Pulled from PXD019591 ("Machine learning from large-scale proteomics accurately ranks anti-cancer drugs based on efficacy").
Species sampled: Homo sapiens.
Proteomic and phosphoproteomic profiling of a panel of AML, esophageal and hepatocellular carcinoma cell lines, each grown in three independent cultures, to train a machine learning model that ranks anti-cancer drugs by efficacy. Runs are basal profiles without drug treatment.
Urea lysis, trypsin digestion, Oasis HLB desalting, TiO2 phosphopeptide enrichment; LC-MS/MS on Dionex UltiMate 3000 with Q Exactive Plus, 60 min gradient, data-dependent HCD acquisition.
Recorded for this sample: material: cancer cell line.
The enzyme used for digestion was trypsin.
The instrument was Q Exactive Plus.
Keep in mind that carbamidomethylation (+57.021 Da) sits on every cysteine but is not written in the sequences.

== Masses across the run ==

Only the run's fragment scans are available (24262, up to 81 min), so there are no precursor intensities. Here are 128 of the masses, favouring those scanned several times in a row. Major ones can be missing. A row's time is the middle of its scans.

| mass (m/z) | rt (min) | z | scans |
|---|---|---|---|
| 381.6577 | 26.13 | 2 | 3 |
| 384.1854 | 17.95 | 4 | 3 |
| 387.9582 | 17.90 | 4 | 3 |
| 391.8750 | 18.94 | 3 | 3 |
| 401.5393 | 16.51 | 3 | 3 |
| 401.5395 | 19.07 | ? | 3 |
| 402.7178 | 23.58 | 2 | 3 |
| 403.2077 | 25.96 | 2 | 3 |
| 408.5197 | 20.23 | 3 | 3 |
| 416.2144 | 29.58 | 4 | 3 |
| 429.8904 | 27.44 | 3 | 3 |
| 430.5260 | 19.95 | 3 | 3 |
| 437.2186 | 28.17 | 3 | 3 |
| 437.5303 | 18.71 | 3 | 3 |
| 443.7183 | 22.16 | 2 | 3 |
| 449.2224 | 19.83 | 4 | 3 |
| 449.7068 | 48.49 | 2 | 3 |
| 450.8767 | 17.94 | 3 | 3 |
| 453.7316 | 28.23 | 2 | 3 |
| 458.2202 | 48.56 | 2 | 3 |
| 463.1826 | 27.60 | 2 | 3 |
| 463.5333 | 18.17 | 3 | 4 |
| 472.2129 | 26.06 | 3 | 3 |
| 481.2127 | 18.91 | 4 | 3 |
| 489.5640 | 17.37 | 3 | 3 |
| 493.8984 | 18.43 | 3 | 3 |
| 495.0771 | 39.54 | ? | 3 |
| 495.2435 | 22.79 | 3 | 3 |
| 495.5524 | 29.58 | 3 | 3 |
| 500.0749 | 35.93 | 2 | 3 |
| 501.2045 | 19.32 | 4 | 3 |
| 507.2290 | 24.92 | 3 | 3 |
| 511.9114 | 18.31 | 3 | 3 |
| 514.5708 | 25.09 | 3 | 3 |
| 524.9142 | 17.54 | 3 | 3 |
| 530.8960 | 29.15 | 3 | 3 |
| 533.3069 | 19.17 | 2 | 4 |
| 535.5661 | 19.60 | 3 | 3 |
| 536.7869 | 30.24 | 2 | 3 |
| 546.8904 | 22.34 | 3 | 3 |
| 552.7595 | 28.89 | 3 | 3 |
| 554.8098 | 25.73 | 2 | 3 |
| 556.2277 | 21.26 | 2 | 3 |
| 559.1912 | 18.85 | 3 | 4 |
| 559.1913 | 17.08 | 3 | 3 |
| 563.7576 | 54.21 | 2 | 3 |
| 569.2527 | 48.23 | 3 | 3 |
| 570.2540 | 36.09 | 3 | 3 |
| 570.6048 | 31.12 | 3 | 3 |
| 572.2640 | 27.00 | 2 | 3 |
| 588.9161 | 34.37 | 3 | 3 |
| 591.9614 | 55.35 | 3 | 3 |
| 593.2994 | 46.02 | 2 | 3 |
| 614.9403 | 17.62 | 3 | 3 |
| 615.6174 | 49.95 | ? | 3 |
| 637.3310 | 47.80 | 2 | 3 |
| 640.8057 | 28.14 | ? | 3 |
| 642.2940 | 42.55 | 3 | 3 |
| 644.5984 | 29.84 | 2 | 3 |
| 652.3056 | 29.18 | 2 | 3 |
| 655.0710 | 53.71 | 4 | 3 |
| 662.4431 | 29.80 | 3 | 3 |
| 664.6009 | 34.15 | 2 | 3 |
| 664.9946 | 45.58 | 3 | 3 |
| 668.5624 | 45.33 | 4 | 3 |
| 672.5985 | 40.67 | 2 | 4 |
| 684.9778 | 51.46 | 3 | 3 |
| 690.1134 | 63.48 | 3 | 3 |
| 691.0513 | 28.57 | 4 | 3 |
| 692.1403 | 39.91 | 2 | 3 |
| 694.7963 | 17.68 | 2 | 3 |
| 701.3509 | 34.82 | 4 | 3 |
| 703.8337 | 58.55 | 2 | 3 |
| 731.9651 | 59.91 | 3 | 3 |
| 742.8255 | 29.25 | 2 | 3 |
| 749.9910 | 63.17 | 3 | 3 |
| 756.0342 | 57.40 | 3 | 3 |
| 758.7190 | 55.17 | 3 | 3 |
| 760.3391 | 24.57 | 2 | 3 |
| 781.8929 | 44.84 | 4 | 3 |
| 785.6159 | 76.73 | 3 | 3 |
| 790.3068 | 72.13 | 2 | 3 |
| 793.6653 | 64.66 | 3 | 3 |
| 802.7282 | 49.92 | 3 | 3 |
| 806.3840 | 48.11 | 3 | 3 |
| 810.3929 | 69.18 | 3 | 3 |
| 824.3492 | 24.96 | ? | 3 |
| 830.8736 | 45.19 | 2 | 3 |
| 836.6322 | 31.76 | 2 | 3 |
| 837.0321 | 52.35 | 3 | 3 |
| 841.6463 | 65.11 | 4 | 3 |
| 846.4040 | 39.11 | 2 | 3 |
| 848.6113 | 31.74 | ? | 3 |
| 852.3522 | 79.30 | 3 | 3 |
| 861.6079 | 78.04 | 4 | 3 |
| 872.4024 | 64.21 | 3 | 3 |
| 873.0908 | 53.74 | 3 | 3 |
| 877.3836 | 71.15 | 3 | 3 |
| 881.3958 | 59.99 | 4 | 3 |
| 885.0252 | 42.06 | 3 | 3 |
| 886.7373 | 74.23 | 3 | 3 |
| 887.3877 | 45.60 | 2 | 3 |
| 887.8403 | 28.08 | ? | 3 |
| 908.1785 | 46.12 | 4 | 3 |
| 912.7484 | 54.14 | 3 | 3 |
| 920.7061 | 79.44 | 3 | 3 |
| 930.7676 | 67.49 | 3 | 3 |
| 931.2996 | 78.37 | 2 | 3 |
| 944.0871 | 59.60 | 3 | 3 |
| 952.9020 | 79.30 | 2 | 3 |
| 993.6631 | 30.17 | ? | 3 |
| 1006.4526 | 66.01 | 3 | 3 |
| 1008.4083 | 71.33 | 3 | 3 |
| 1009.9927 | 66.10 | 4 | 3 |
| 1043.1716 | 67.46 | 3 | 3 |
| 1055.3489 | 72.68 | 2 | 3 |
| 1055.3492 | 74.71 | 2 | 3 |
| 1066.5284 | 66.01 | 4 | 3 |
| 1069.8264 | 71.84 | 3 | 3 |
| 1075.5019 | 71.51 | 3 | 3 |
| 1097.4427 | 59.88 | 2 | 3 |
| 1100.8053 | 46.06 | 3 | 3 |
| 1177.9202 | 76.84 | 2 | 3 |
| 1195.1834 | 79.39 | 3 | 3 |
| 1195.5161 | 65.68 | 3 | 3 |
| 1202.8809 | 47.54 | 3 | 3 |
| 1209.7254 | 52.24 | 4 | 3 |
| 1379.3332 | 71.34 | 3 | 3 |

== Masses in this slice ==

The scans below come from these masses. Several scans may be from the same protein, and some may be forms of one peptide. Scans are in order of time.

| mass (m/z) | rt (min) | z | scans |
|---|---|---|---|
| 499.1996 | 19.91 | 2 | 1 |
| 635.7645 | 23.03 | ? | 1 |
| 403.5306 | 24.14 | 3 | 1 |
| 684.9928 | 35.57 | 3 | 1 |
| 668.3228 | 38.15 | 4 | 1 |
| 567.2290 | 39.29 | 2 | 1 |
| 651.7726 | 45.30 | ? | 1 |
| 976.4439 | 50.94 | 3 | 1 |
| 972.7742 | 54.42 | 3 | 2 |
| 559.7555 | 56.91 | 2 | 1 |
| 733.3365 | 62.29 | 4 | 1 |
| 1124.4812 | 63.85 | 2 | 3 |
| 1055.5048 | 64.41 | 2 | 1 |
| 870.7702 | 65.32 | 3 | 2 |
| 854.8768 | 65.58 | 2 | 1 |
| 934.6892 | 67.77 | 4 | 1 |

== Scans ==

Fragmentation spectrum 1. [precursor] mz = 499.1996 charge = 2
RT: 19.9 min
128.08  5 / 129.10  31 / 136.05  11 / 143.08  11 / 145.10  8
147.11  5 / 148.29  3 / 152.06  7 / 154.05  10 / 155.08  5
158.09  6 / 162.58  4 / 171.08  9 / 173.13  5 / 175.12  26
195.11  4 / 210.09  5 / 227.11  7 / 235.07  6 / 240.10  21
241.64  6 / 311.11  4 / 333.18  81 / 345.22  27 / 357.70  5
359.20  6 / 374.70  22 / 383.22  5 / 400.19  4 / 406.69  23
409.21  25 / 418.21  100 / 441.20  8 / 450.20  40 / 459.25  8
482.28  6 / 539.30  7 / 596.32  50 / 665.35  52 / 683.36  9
Plausible peptides:
1. SM[+15.9949]S[+79.9663]GGHGLR (0.99)
Peak assignments: [(158.09, "y1-NH3"), (171.08, "b2-CH4SO"), (175.12, "y1"), (235.07, "b2"), (241.64, "y4^2"), (333.18, "y7-H3PO4^2"), (345.22, "y3"), (406.69, "y8-H3PO4^2"), (482.28, "y4"), (539.30, "y5"), (596.32, "y6"), (665.35, "y7-H3PO4")]

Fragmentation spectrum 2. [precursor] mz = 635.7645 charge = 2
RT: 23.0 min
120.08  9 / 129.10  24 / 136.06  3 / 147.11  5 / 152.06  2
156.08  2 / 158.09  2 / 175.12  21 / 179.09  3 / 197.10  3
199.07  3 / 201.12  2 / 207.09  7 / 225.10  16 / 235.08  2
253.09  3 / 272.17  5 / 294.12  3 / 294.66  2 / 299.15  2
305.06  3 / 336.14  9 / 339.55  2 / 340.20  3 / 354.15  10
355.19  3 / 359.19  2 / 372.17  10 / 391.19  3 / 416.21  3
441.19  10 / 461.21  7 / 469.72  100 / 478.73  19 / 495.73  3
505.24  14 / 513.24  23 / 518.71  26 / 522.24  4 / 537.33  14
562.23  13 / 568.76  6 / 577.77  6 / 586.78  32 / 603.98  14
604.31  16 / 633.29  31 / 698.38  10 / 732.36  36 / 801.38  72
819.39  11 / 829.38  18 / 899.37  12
Plausible peptides:
1. FSHS[+79.9663]VQNSER (0.99)
Peak assignments: [(120.08, "immonium F"), (158.09, "y1-NH3"), (175.12, "y1"), (197.10, "internal-SH-CO"), (225.10, "internal-SH"), (305.06, "internal-HS[+79.9663]"), (354.15, "b3-H2O"), (372.17, "b3"), (391.19, "y3"), (441.19, "b4-H3PO4"), (469.72, "y8-H3PO4^2"), (505.24, "y4"), (513.24, "y9-H3PO4^2"), (518.71, "y8^2"), (562.23, "y9^2"), (586.78, "precursor-H3PO4^2"), (633.29, "y5"), (732.36, "y6"), (801.38, "y7-H3PO4"), (899.37, "y7")]

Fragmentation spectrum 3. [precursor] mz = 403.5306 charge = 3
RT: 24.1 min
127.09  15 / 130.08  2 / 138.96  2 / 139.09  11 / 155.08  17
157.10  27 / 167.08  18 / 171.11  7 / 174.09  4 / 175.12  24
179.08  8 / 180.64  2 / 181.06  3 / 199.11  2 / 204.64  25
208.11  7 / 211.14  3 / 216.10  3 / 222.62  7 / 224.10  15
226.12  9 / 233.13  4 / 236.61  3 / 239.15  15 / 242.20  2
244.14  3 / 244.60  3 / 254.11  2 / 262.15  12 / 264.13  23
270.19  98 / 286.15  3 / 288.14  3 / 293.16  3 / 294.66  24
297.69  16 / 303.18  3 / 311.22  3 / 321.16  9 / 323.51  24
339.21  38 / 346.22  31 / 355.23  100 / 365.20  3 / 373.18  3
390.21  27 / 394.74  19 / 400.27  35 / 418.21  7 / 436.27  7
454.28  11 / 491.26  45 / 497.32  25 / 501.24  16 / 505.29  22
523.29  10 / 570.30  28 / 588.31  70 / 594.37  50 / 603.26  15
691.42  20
Plausible peptides:
1. RLS[+79.9663]PSPTSQR (0.75)
2. RLSPS[+79.9663]PTSQR (0.25)
Peak assignments for the first candidate: [(127.09, "b2-NH3^2"), (171.11, "internal-PT-CO"), (175.12, "y1"), (199.11, "internal-PT"), (216.10, "internal-SQ"), (242.20, "a2"), (262.15, "b5-H3PO4^2"), (270.19, "b2"), (286.15, "y2-NH3"), (294.66, "y5^2"), (303.18, "y2"), (339.21, "b3-H3PO4"), (373.18, "y3-NH3"), (390.21, "y3"), (436.27, "b4-H3PO4"), (491.26, "y4"), (523.29, "b5-H3PO4"), (570.30, "y5-H2O"), (588.31, "y5"), (603.26, "b5-H2O")]

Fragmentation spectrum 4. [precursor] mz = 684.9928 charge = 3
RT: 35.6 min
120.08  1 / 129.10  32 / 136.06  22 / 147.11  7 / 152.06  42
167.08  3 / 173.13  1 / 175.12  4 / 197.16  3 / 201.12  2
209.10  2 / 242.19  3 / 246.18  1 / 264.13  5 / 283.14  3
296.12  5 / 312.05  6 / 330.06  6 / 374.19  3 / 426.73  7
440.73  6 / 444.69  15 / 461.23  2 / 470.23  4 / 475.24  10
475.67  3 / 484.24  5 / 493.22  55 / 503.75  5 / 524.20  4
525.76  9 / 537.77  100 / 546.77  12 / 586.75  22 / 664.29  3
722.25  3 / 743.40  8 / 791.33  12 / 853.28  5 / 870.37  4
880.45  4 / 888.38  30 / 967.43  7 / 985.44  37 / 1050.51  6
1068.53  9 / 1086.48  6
Plausible peptides:
1. KLSLEGDHSTPPSAY[+79.9663]GSVK (0.99)
Peak assignments: [(129.10, "y1-H2O"), (147.11, "y1"), (173.13, "internal-LS-CO"), (201.12, "internal-LS"), (242.19, "b2"), (246.18, "y2"), (440.73, "b8^2"), (444.69, "y8^2"), (475.24, "b9-H2O^2"), (484.24, "b9^2"), (493.22, "y9^2"), (525.76, "b10-H2O^2"), (743.40, "b7"), (791.33, "y7"), (870.37, "y8-H2O"), (880.45, "b8"), (888.38, "y8"), (967.43, "y9-H2O"), (985.44, "y9"), (1050.51, "b10-H2O"), (1068.53, "b10"), (1086.48, "y10")]

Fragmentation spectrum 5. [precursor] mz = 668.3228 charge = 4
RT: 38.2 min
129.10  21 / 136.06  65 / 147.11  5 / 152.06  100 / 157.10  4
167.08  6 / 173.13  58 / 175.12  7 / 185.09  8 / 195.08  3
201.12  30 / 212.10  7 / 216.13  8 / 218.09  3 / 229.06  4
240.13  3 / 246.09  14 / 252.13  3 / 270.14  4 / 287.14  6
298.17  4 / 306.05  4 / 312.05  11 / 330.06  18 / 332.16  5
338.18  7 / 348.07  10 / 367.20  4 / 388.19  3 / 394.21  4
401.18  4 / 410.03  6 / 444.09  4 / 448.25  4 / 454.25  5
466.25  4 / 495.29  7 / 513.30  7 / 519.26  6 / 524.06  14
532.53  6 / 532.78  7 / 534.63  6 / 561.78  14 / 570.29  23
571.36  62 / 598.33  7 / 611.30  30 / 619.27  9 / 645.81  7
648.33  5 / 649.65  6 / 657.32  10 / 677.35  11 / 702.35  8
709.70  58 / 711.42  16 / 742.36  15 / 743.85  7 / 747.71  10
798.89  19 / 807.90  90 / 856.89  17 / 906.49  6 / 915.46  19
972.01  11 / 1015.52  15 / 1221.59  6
Plausible peptides:
1. SLMNPSLSKPNIS[+79.9663]PSHSRPPGGSDK (0.99)
Peak assignments: [(129.10, "y1-H2O"), (147.11, "y1"), (173.13, "a2"), (201.12, "b2"), (212.10, "internal-PGG"), (252.13, "internal-PPG"), (298.17, "internal-PSL"), (332.16, "b3"), (513.30, "internal-PSLSK"), (519.26, "y10^2"), (611.30, "y12^2"), (645.81, "y13-H3PO4^2"), (657.32, "y7"), (702.35, "y14-H3PO4^2"), (742.36, "y21^3"), (807.90, "y16-H3PO4^2"), (856.89, "y16^2"), (915.46, "y18-H3PO4^2"), (972.01, "y19-H3PO4^2"), (1015.52, "y20-H3PO4^2"), (1221.59, "y12")]

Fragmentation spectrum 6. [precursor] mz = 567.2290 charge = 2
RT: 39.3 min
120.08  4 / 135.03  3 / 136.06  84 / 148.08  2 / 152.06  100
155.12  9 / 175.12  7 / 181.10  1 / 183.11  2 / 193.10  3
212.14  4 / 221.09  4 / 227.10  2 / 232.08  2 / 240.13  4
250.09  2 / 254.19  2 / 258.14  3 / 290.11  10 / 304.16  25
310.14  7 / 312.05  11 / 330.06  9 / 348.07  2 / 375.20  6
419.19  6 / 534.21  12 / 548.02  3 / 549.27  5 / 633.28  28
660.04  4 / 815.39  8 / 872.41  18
Plausible peptides:
1. YGS[+79.9663]IVDDER (0.99)
Peak assignments: [(175.12, "y1"), (193.10, "a2"), (221.09, "b2"), (290.11, "b3-H3PO4"), (304.16, "y2"), (419.19, "y3"), (534.21, "y4"), (633.28, "y5"), (815.39, "y7-H3PO4"), (872.41, "y8-H3PO4")]

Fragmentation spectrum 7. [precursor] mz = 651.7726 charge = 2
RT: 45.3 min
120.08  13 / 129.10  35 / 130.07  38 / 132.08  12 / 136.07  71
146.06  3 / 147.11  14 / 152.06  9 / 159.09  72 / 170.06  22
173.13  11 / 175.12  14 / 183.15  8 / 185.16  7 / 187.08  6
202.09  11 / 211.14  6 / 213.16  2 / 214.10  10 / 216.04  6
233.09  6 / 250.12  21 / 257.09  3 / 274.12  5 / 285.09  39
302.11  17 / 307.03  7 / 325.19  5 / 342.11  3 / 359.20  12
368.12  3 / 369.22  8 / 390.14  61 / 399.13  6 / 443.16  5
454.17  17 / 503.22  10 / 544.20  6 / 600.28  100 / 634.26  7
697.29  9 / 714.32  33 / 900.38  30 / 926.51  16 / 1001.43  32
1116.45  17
Plausible peptides:
1. WDTGENPIY[+79.9663]K (0.99)
Peak assignments: [(129.10, "y1-H2O"), (147.11, "y1"), (159.09, "immonium W"), (183.15, "internal-PI-CO"), (211.14, "internal-PI"), (216.04, "immonium Y(ph)"), (274.12, "a2"), (302.11, "b2"), (325.19, "internal-NPI"), (390.14, "y2"), (454.17, "internal-PIY[+79.9663]"), (503.22, "y3"), (600.28, "y4"), (697.29, "y5-NH3"), (714.32, "y5"), (900.38, "y7"), (1001.43, "y8"), (1116.45, "y9")]

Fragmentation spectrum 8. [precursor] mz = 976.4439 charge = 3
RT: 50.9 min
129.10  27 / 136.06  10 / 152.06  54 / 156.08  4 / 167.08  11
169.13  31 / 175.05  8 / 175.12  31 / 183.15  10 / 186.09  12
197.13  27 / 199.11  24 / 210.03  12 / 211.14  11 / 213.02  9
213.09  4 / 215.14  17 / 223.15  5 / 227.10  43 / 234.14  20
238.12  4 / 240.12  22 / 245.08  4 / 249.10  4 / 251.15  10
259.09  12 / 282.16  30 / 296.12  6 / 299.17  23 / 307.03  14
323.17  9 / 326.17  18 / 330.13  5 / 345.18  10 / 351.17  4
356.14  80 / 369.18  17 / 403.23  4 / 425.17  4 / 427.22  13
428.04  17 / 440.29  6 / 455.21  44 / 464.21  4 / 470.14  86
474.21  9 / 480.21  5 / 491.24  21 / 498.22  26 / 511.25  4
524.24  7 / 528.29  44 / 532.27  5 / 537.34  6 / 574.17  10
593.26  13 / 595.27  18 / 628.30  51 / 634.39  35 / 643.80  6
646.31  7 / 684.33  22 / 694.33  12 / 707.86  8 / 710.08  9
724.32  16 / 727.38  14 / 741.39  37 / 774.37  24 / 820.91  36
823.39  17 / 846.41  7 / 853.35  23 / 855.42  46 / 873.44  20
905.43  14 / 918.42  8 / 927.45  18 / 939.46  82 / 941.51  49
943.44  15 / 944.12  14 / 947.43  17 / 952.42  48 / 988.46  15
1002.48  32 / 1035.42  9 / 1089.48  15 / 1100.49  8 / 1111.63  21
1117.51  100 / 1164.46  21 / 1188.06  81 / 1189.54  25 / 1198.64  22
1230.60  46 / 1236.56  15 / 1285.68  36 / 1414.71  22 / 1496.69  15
Plausible peptides:
1. VPEEPAAEEPAS[+79.9663]PEESSGLSLLHQESK (0.99)
Peak assignments: [(129.10, "y1-H2O"), (197.13, "b2"), (199.11, "internal-PE-CO"), (223.15, "internal-LH-CO"), (227.10, "internal-PE"), (234.14, "y2"), (251.15, "internal-LH"), (259.09, "internal-EE"), (326.17, "b3"), (330.13, "internal-AEE"), (345.18, "y3-H2O"), (356.14, "internal-PEE"), (369.18, "internal-EPAA"), (427.22, "a4"), (455.21, "b4"), (474.21, "y4-NH3"), (491.24, "y4"), (498.22, "internal-PAAEE"), (524.24, "internal-PEEPA"), (595.27, "internal-PEEPAA"), (628.30, "y5"), (694.33, "b7"), (707.86, "y13^2"), (741.39, "y6"), (820.91, "y15^2"), (823.39, "b8"), (855.42, "y16-H3PO4^2"), (939.46, "y18-H3PO4^2"), (941.51, "y8"), (952.42, "b9"), (988.46, "y18^2"), (1111.63, "y10"), (1117.51, "y20^2"), (1188.06, "y23-H3PO4^2"), (1189.54, "b12-H3PO4"), (1198.64, "y11"), (1285.68, "y12"), (1414.71, "y13")]

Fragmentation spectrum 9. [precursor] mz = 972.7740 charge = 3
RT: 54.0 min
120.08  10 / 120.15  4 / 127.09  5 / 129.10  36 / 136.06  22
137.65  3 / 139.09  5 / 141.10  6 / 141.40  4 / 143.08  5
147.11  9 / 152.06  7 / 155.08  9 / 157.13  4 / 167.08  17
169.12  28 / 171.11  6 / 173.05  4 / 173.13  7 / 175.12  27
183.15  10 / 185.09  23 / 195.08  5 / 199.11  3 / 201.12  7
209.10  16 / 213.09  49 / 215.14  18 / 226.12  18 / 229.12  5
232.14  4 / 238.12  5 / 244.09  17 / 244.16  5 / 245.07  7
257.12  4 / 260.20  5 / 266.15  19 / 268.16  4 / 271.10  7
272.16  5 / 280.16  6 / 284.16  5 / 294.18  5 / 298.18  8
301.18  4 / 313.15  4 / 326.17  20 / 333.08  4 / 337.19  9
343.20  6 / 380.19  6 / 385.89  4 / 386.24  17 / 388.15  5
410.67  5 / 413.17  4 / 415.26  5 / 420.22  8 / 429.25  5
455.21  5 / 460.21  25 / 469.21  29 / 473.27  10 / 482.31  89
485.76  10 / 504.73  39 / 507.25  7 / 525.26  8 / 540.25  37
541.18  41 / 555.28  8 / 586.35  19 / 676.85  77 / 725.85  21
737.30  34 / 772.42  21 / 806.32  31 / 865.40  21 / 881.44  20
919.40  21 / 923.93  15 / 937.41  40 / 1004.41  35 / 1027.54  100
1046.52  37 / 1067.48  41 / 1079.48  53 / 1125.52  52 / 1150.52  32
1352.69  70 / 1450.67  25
Plausible peptides:
1. AHCGDPVSLAAAGDGSPDIGPTGELSGS[+79.9663]LK (0.60)
2. AHCGDPVSLAAAGDGSPDIGPTGELS[+79.9663]GSLK (0.40)
Peak assignments for the first candidate: [(127.09, "internal-GP-CO"), (129.10, "y1-H2O"), (143.08, "internal-AA"), (147.11, "y1"), (155.08, "internal-GP"), (167.08, "internal-SP-H2O"), (171.11, "internal-IG"), (173.05, "internal-GD"), (173.13, "internal-SL-CO"), (185.09, "internal-SP"), (199.11, "internal-PT"), (201.12, "internal-SL"), (209.10, "b2"), (213.09, "internal-DP"), (229.12, "internal-DI"), (244.09, "internal-AGD"), (260.20, "y2"), (266.15, "internal-PVS-H2O"), (268.16, "internal-IGP"), (284.16, "internal-PVS"), (326.17, "internal-PDI"), (333.08, "internal-CGD"), (343.20, "internal-SLAA"), (386.24, "y4-H3PO4"), (460.21, "b9-H2O^2"), (469.21, "b9^2"), (473.27, "y5-H3PO4"), (485.76, "y10-H3PO4^2"), (504.73, "b10^2"), (540.25, "b11^2"), (541.18, "b5"), (586.35, "y6-H3PO4"), (676.85, "y14-H3PO4^2"), (725.85, "y14^2"), (737.30, "b7"), (772.42, "y8-H3PO4"), (806.32, "b8-H2O"), (919.40, "y19^2"), (937.41, "b9"), (1027.54, "y11-H3PO4"), (1079.48, "b11"), (1125.52, "y11"), (1150.52, "b12"), (1352.69, "y14-H3PO4"), (1450.67, "y14")]

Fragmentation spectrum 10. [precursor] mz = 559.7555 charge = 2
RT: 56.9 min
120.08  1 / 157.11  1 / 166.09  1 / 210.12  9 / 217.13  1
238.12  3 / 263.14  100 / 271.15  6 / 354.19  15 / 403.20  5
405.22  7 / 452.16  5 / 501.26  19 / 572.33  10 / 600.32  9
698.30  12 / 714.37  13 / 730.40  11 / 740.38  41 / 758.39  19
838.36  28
Plausible peptides: unassigned

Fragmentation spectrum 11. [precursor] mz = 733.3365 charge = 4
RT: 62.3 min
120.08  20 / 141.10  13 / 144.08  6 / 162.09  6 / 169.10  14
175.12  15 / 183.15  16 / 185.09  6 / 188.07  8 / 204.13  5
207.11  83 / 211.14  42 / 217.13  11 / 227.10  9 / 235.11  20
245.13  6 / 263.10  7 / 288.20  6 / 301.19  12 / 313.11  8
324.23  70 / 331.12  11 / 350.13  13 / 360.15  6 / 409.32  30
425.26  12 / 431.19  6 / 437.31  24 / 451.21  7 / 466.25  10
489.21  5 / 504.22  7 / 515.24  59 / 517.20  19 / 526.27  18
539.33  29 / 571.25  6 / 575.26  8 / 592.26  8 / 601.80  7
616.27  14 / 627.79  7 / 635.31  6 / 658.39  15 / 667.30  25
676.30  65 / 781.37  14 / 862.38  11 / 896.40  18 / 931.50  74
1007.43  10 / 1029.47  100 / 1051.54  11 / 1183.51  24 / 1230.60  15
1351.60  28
Plausible peptides:
1. SFDPFADASKGDDLLPAGTEDY[+79.9663]IHIR (0.90)
Peak assignments: [(120.08, "immonium F"), (175.12, "y1"), (207.11, "a2"), (235.11, "b2"), (288.20, "y2"), (324.23, "internal-LLP"), (350.13, "b3"), (360.15, "internal-FDP"), (425.26, "y3"), (431.19, "internal-DPFA"), (451.21, "y11^3"), (504.22, "y7-H2O^2"), (592.26, "y9^2"), (627.79, "y10^2"), (667.30, "y11-H2O^2"), (676.30, "y11^2"), (781.37, "y5"), (896.40, "y6"), (1007.43, "y7-H2O"), (1183.51, "y9"), (1351.60, "y11")]

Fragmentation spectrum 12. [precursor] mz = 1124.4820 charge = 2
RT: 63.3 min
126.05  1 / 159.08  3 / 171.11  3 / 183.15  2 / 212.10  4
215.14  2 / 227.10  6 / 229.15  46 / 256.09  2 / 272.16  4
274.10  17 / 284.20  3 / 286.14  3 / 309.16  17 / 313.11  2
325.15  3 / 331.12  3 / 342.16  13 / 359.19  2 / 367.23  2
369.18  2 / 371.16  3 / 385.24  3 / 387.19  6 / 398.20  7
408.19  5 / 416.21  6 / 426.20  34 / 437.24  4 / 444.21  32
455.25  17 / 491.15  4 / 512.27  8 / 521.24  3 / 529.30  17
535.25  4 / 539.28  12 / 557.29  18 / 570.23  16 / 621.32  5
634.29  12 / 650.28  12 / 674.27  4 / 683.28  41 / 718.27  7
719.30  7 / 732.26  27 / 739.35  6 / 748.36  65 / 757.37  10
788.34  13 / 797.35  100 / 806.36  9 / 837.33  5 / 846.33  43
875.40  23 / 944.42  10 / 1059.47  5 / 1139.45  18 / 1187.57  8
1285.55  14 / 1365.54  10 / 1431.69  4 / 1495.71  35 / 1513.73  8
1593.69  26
Plausible peptides:
1. ADTKAQT[+79.9663]DIDSPQNLVT[+79.9663]DR (0.25)
2. PYQCKECGKAYSFS[+79.9663]SSLR (0.10)
3. ADTKAQT[+79.9663]DIDS[+79.9663]PQNLVTDR (0.10)
4. ADTKAQTDIDS[+79.9663]PQNLVT[+79.9663]DR (0.10)
Peak assignments for the first candidate: [(159.08, "a2"), (398.20, "b4-H2O"), (416.21, "b4"), (521.24, "b10-H3PO4^2"), (570.23, "y4"), (797.35, "y6"), (1139.45, "b10")]

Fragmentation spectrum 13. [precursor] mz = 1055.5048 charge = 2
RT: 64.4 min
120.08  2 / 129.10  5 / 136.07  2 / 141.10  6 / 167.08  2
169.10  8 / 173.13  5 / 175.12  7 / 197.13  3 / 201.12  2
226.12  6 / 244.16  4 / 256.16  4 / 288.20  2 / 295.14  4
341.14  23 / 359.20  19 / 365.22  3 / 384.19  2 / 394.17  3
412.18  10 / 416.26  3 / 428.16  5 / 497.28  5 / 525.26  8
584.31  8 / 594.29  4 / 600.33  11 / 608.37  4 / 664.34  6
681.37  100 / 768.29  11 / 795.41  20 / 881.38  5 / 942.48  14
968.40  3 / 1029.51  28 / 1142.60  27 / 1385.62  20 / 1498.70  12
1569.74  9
Plausible peptides:
1. SLPAGDALY[+79.9663]LSFNPPQPSR (0.99)
Peak assignments: [(120.08, "immonium F"), (141.10, "internal-PA-CO"), (169.10, "internal-PA"), (173.13, "a2"), (175.12, "y1"), (201.12, "b2"), (226.12, "internal-PQ"), (341.14, "internal-PAGD"), (359.20, "y3"), (412.18, "internal-PAGDA"), (428.16, "internal-ALY[+79.9663]"), (525.26, "internal-PAGDAL"), (584.31, "y5"), (594.29, "b7-H2O"), (664.34, "y6-NH3"), (681.37, "y6"), (795.41, "y7"), (942.48, "y8"), (968.40, "b9"), (1029.51, "y9"), (1142.60, "y10"), (1385.62, "y11"), (1498.70, "y12"), (1569.74, "y13")]

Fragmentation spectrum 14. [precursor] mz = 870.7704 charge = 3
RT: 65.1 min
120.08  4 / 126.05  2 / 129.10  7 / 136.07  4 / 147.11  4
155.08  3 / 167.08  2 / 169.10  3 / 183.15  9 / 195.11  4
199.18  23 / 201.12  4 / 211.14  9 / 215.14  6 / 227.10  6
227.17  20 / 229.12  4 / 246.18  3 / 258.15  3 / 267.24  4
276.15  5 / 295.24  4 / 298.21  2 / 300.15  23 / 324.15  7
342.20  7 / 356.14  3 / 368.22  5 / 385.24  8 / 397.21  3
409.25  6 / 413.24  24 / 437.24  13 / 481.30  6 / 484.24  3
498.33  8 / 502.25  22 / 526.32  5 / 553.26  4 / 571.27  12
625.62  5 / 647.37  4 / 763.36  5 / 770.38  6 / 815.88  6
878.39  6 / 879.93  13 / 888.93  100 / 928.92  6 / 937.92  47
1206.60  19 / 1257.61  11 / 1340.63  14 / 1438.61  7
Plausible peptides:
1. LLADLPLPPELPGGDDLSKS[+79.9663]PEEK (0.85)
Peak assignments: [(129.10, "y1-H2O"), (147.11, "y1"), (155.08, "internal-PG"), (183.15, "internal-LP-CO"), (195.11, "internal-PP"), (199.18, "a2"), (201.12, "internal-LS"), (211.14, "internal-LP"), (227.10, "internal-PE"), (227.17, "b2"), (229.12, "internal-DL"), (258.15, "y2-H2O"), (276.15, "y2"), (298.21, "b3"), (300.15, "internal-LAD"), (324.15, "internal-PPE"), (356.14, "internal-PEE"), (385.24, "a4"), (397.21, "internal-ADLP"), (413.24, "b4"), (437.24, "internal-LPPE"), (484.24, "y4-H2O"), (498.33, "a5"), (502.25, "y4"), (526.32, "b5"), (571.27, "y5-H3PO4"), (647.37, "internal-PLPPEL"), (888.93, "y17-H3PO4^2"), (928.92, "y17-H2O^2"), (937.92, "y17^2"), (1340.63, "y13-H3PO4"), (1438.61, "y13")]

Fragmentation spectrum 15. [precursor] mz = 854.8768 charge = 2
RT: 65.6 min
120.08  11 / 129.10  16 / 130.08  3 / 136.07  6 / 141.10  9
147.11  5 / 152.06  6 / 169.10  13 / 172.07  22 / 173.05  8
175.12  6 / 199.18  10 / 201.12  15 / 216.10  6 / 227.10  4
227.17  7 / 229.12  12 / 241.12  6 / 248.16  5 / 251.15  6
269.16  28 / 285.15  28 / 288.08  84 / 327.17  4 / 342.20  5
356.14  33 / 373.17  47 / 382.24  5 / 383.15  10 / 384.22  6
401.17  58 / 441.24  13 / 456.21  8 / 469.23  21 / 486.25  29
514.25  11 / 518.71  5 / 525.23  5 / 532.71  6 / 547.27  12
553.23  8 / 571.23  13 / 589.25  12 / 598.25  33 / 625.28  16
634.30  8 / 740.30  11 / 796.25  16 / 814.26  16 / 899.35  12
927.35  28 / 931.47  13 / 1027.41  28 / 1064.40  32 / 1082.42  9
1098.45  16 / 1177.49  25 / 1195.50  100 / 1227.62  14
Plausible peptides:
1. GDDLLPAGTEDY[+79.9663]IHI (0.99)
Peak assignments: [(141.10, "internal-PA-CO"), (169.10, "internal-PA"), (173.05, "b2"), (199.18, "internal-LL-CO"), (201.12, "internal-DL-CO"), (227.17, "internal-LL"), (229.12, "internal-DL"), (251.15, "y2-H2O"), (269.16, "y2"), (288.08, "b3"), (327.17, "internal-PAGT"), (342.20, "internal-DLL"), (373.17, "a4"), (382.24, "y3"), (383.15, "b4-H2O"), (401.17, "b4"), (456.21, "internal-PAGTE"), (486.25, "a5"), (514.25, "b5"), (571.23, "internal-PAGTED"), (589.25, "y10-H2O^2"), (598.25, "y10^2"), (625.28, "y4"), (740.30, "y5"), (1027.41, "y8"), (1098.45, "y9"), (1177.49, "y10-H2O"), (1195.50, "y10")]

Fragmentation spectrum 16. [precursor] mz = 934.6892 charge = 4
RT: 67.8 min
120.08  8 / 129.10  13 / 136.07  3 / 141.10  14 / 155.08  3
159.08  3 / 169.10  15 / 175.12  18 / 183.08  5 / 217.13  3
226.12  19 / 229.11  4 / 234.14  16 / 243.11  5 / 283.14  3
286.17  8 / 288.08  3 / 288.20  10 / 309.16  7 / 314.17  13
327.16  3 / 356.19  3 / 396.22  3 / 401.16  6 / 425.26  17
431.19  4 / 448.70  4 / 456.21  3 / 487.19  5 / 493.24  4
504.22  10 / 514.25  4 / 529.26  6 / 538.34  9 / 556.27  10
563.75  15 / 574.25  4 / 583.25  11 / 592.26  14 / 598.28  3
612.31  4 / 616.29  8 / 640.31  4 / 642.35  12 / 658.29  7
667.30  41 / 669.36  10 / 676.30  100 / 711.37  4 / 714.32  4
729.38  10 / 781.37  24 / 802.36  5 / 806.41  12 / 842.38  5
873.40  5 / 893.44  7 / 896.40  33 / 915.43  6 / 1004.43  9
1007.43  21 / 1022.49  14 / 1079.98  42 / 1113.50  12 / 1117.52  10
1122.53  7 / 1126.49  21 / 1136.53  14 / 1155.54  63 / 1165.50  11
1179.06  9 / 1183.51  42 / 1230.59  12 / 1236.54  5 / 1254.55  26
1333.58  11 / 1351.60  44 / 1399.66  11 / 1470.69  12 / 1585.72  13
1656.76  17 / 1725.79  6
Against scan 11, this peptide measures about 805.41 Da heavier. Recurring here: that scan's y2, y3, y5, y6, y9, y9^2, y11 and y11^2. Moved by the same mass: that scan's b3 to 1155.54 (b10 here).
Plausible peptides:
1. [+42.0106]-SAIQNLHSFDPFADASKGDDLLPAGTEDY[+79.9663]IHIR (0.99)
Peak assignments: [(120.08, "immonium F"), (136.07, "immonium Y"), (141.10, "internal-PA-CO"), (169.10, "internal-PA"), (175.12, "y1"), (183.08, "b2-H2O"), (226.12, "internal-PAG"), (286.17, "a3"), (288.08, "internal-GDD"), (288.20, "y2"), (314.17, "b3"), (327.16, "internal-PAGT"), (356.19, "internal-IQN"), (401.16, "internal-GDDL"), (425.26, "y3"), (431.19, "internal-DPFA"), (448.70, "y6^2"), (456.21, "internal-PAGTE"), (487.19, "internal-HSFD"), (504.22, "y7-H2O^2"), (538.34, "y4"), (556.27, "b5"), (563.75, "y8^2"), (583.25, "y9-H2O^2"), (592.26, "y9^2"), (667.30, "y11-H2O^2"), (669.36, "b6"), (676.30, "y11^2"), (781.37, "y5"), (806.41, "b7"), (893.44, "b8"), (896.40, "y6"), (1007.43, "y7-H2O"), (1079.98, "b20^2"), (1126.49, "y8"), (1136.53, "b21^2"), (1155.54, "b10"), (1165.50, "y9-H2O"), (1183.51, "y9"), (1236.54, "y10-H2O"), (1254.55, "y10"), (1351.60, "y11"), (1399.66, "b12"), (1470.69, "b13"), (1585.72, "b14"), (1656.76, "b15"), (1725.79, "b16-H2O")]

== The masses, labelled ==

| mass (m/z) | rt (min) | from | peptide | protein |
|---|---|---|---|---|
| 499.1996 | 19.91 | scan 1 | SM[+15.9949]S[+79.9663]GGHGLR | TSC2 |
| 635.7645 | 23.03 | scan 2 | FSHS[+79.9663]VQNSER | AVL9 |
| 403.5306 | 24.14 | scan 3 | RLS[+79.9663]PSPTSQR (site uncertain) | LMNA |
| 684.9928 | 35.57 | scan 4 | KLSLEGDHSTPPSAY[+79.9663]GSVK | ANXA2 (or a close relative) |
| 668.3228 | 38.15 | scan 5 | SLMNPSLSKPNIS[+79.9663]PSHSRPPGGSDK | MED1 |
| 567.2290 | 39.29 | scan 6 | YGS[+79.9663]IVDDER | IQGAP2 |
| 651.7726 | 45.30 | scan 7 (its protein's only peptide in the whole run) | WDTGENPIY[+79.9663]K | ITGB1 (rests on one peptide) |
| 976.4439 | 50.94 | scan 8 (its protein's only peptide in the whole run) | VPEEPAAEEPAS[+79.9663]PEESSGLSLLHQESK | MAP3K6 (rests on one peptide) |
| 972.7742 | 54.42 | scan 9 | AHCGDPVSLAAAGDGSPDIGPTGELSGS[+79.9663]LK (site uncertain) | FGD3 |
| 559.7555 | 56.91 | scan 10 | no label | - |
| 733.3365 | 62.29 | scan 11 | SFDPFADASKGDDLLPAGTEDY[+79.9663]IHIR | EIF1 |
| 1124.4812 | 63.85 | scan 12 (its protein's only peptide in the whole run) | ADTKAQT[+79.9663]DIDSPQNLVT[+79.9663]DR (only a guess) | TNN, if the peptide is right (rests on one peptide) |
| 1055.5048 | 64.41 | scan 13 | SLPAGDALY[+79.9663]LSFNPPQPSR | ARHGEF2 |
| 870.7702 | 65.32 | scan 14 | LLADLPLPPELPGGDDLSKS[+79.9663]PEEK | CDK13 |
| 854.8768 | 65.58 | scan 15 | GDDLLPAGTEDY[+79.9663]IHI | EIF1 (or a close relative) |
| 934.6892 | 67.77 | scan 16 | [+42.0106]-SAIQNLHSFDPFADASKGDDLLPAGTEDY[+79.9663]IHIR | EIF1 |

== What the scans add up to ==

- Scans 11, 15 and 16: 3 peptides of Eukaryotic translation initiation factor 1 (EIF1, P41567). These scans cover residues 2-34 of its 113 residues. 1 of the peptides could also come from a close relative.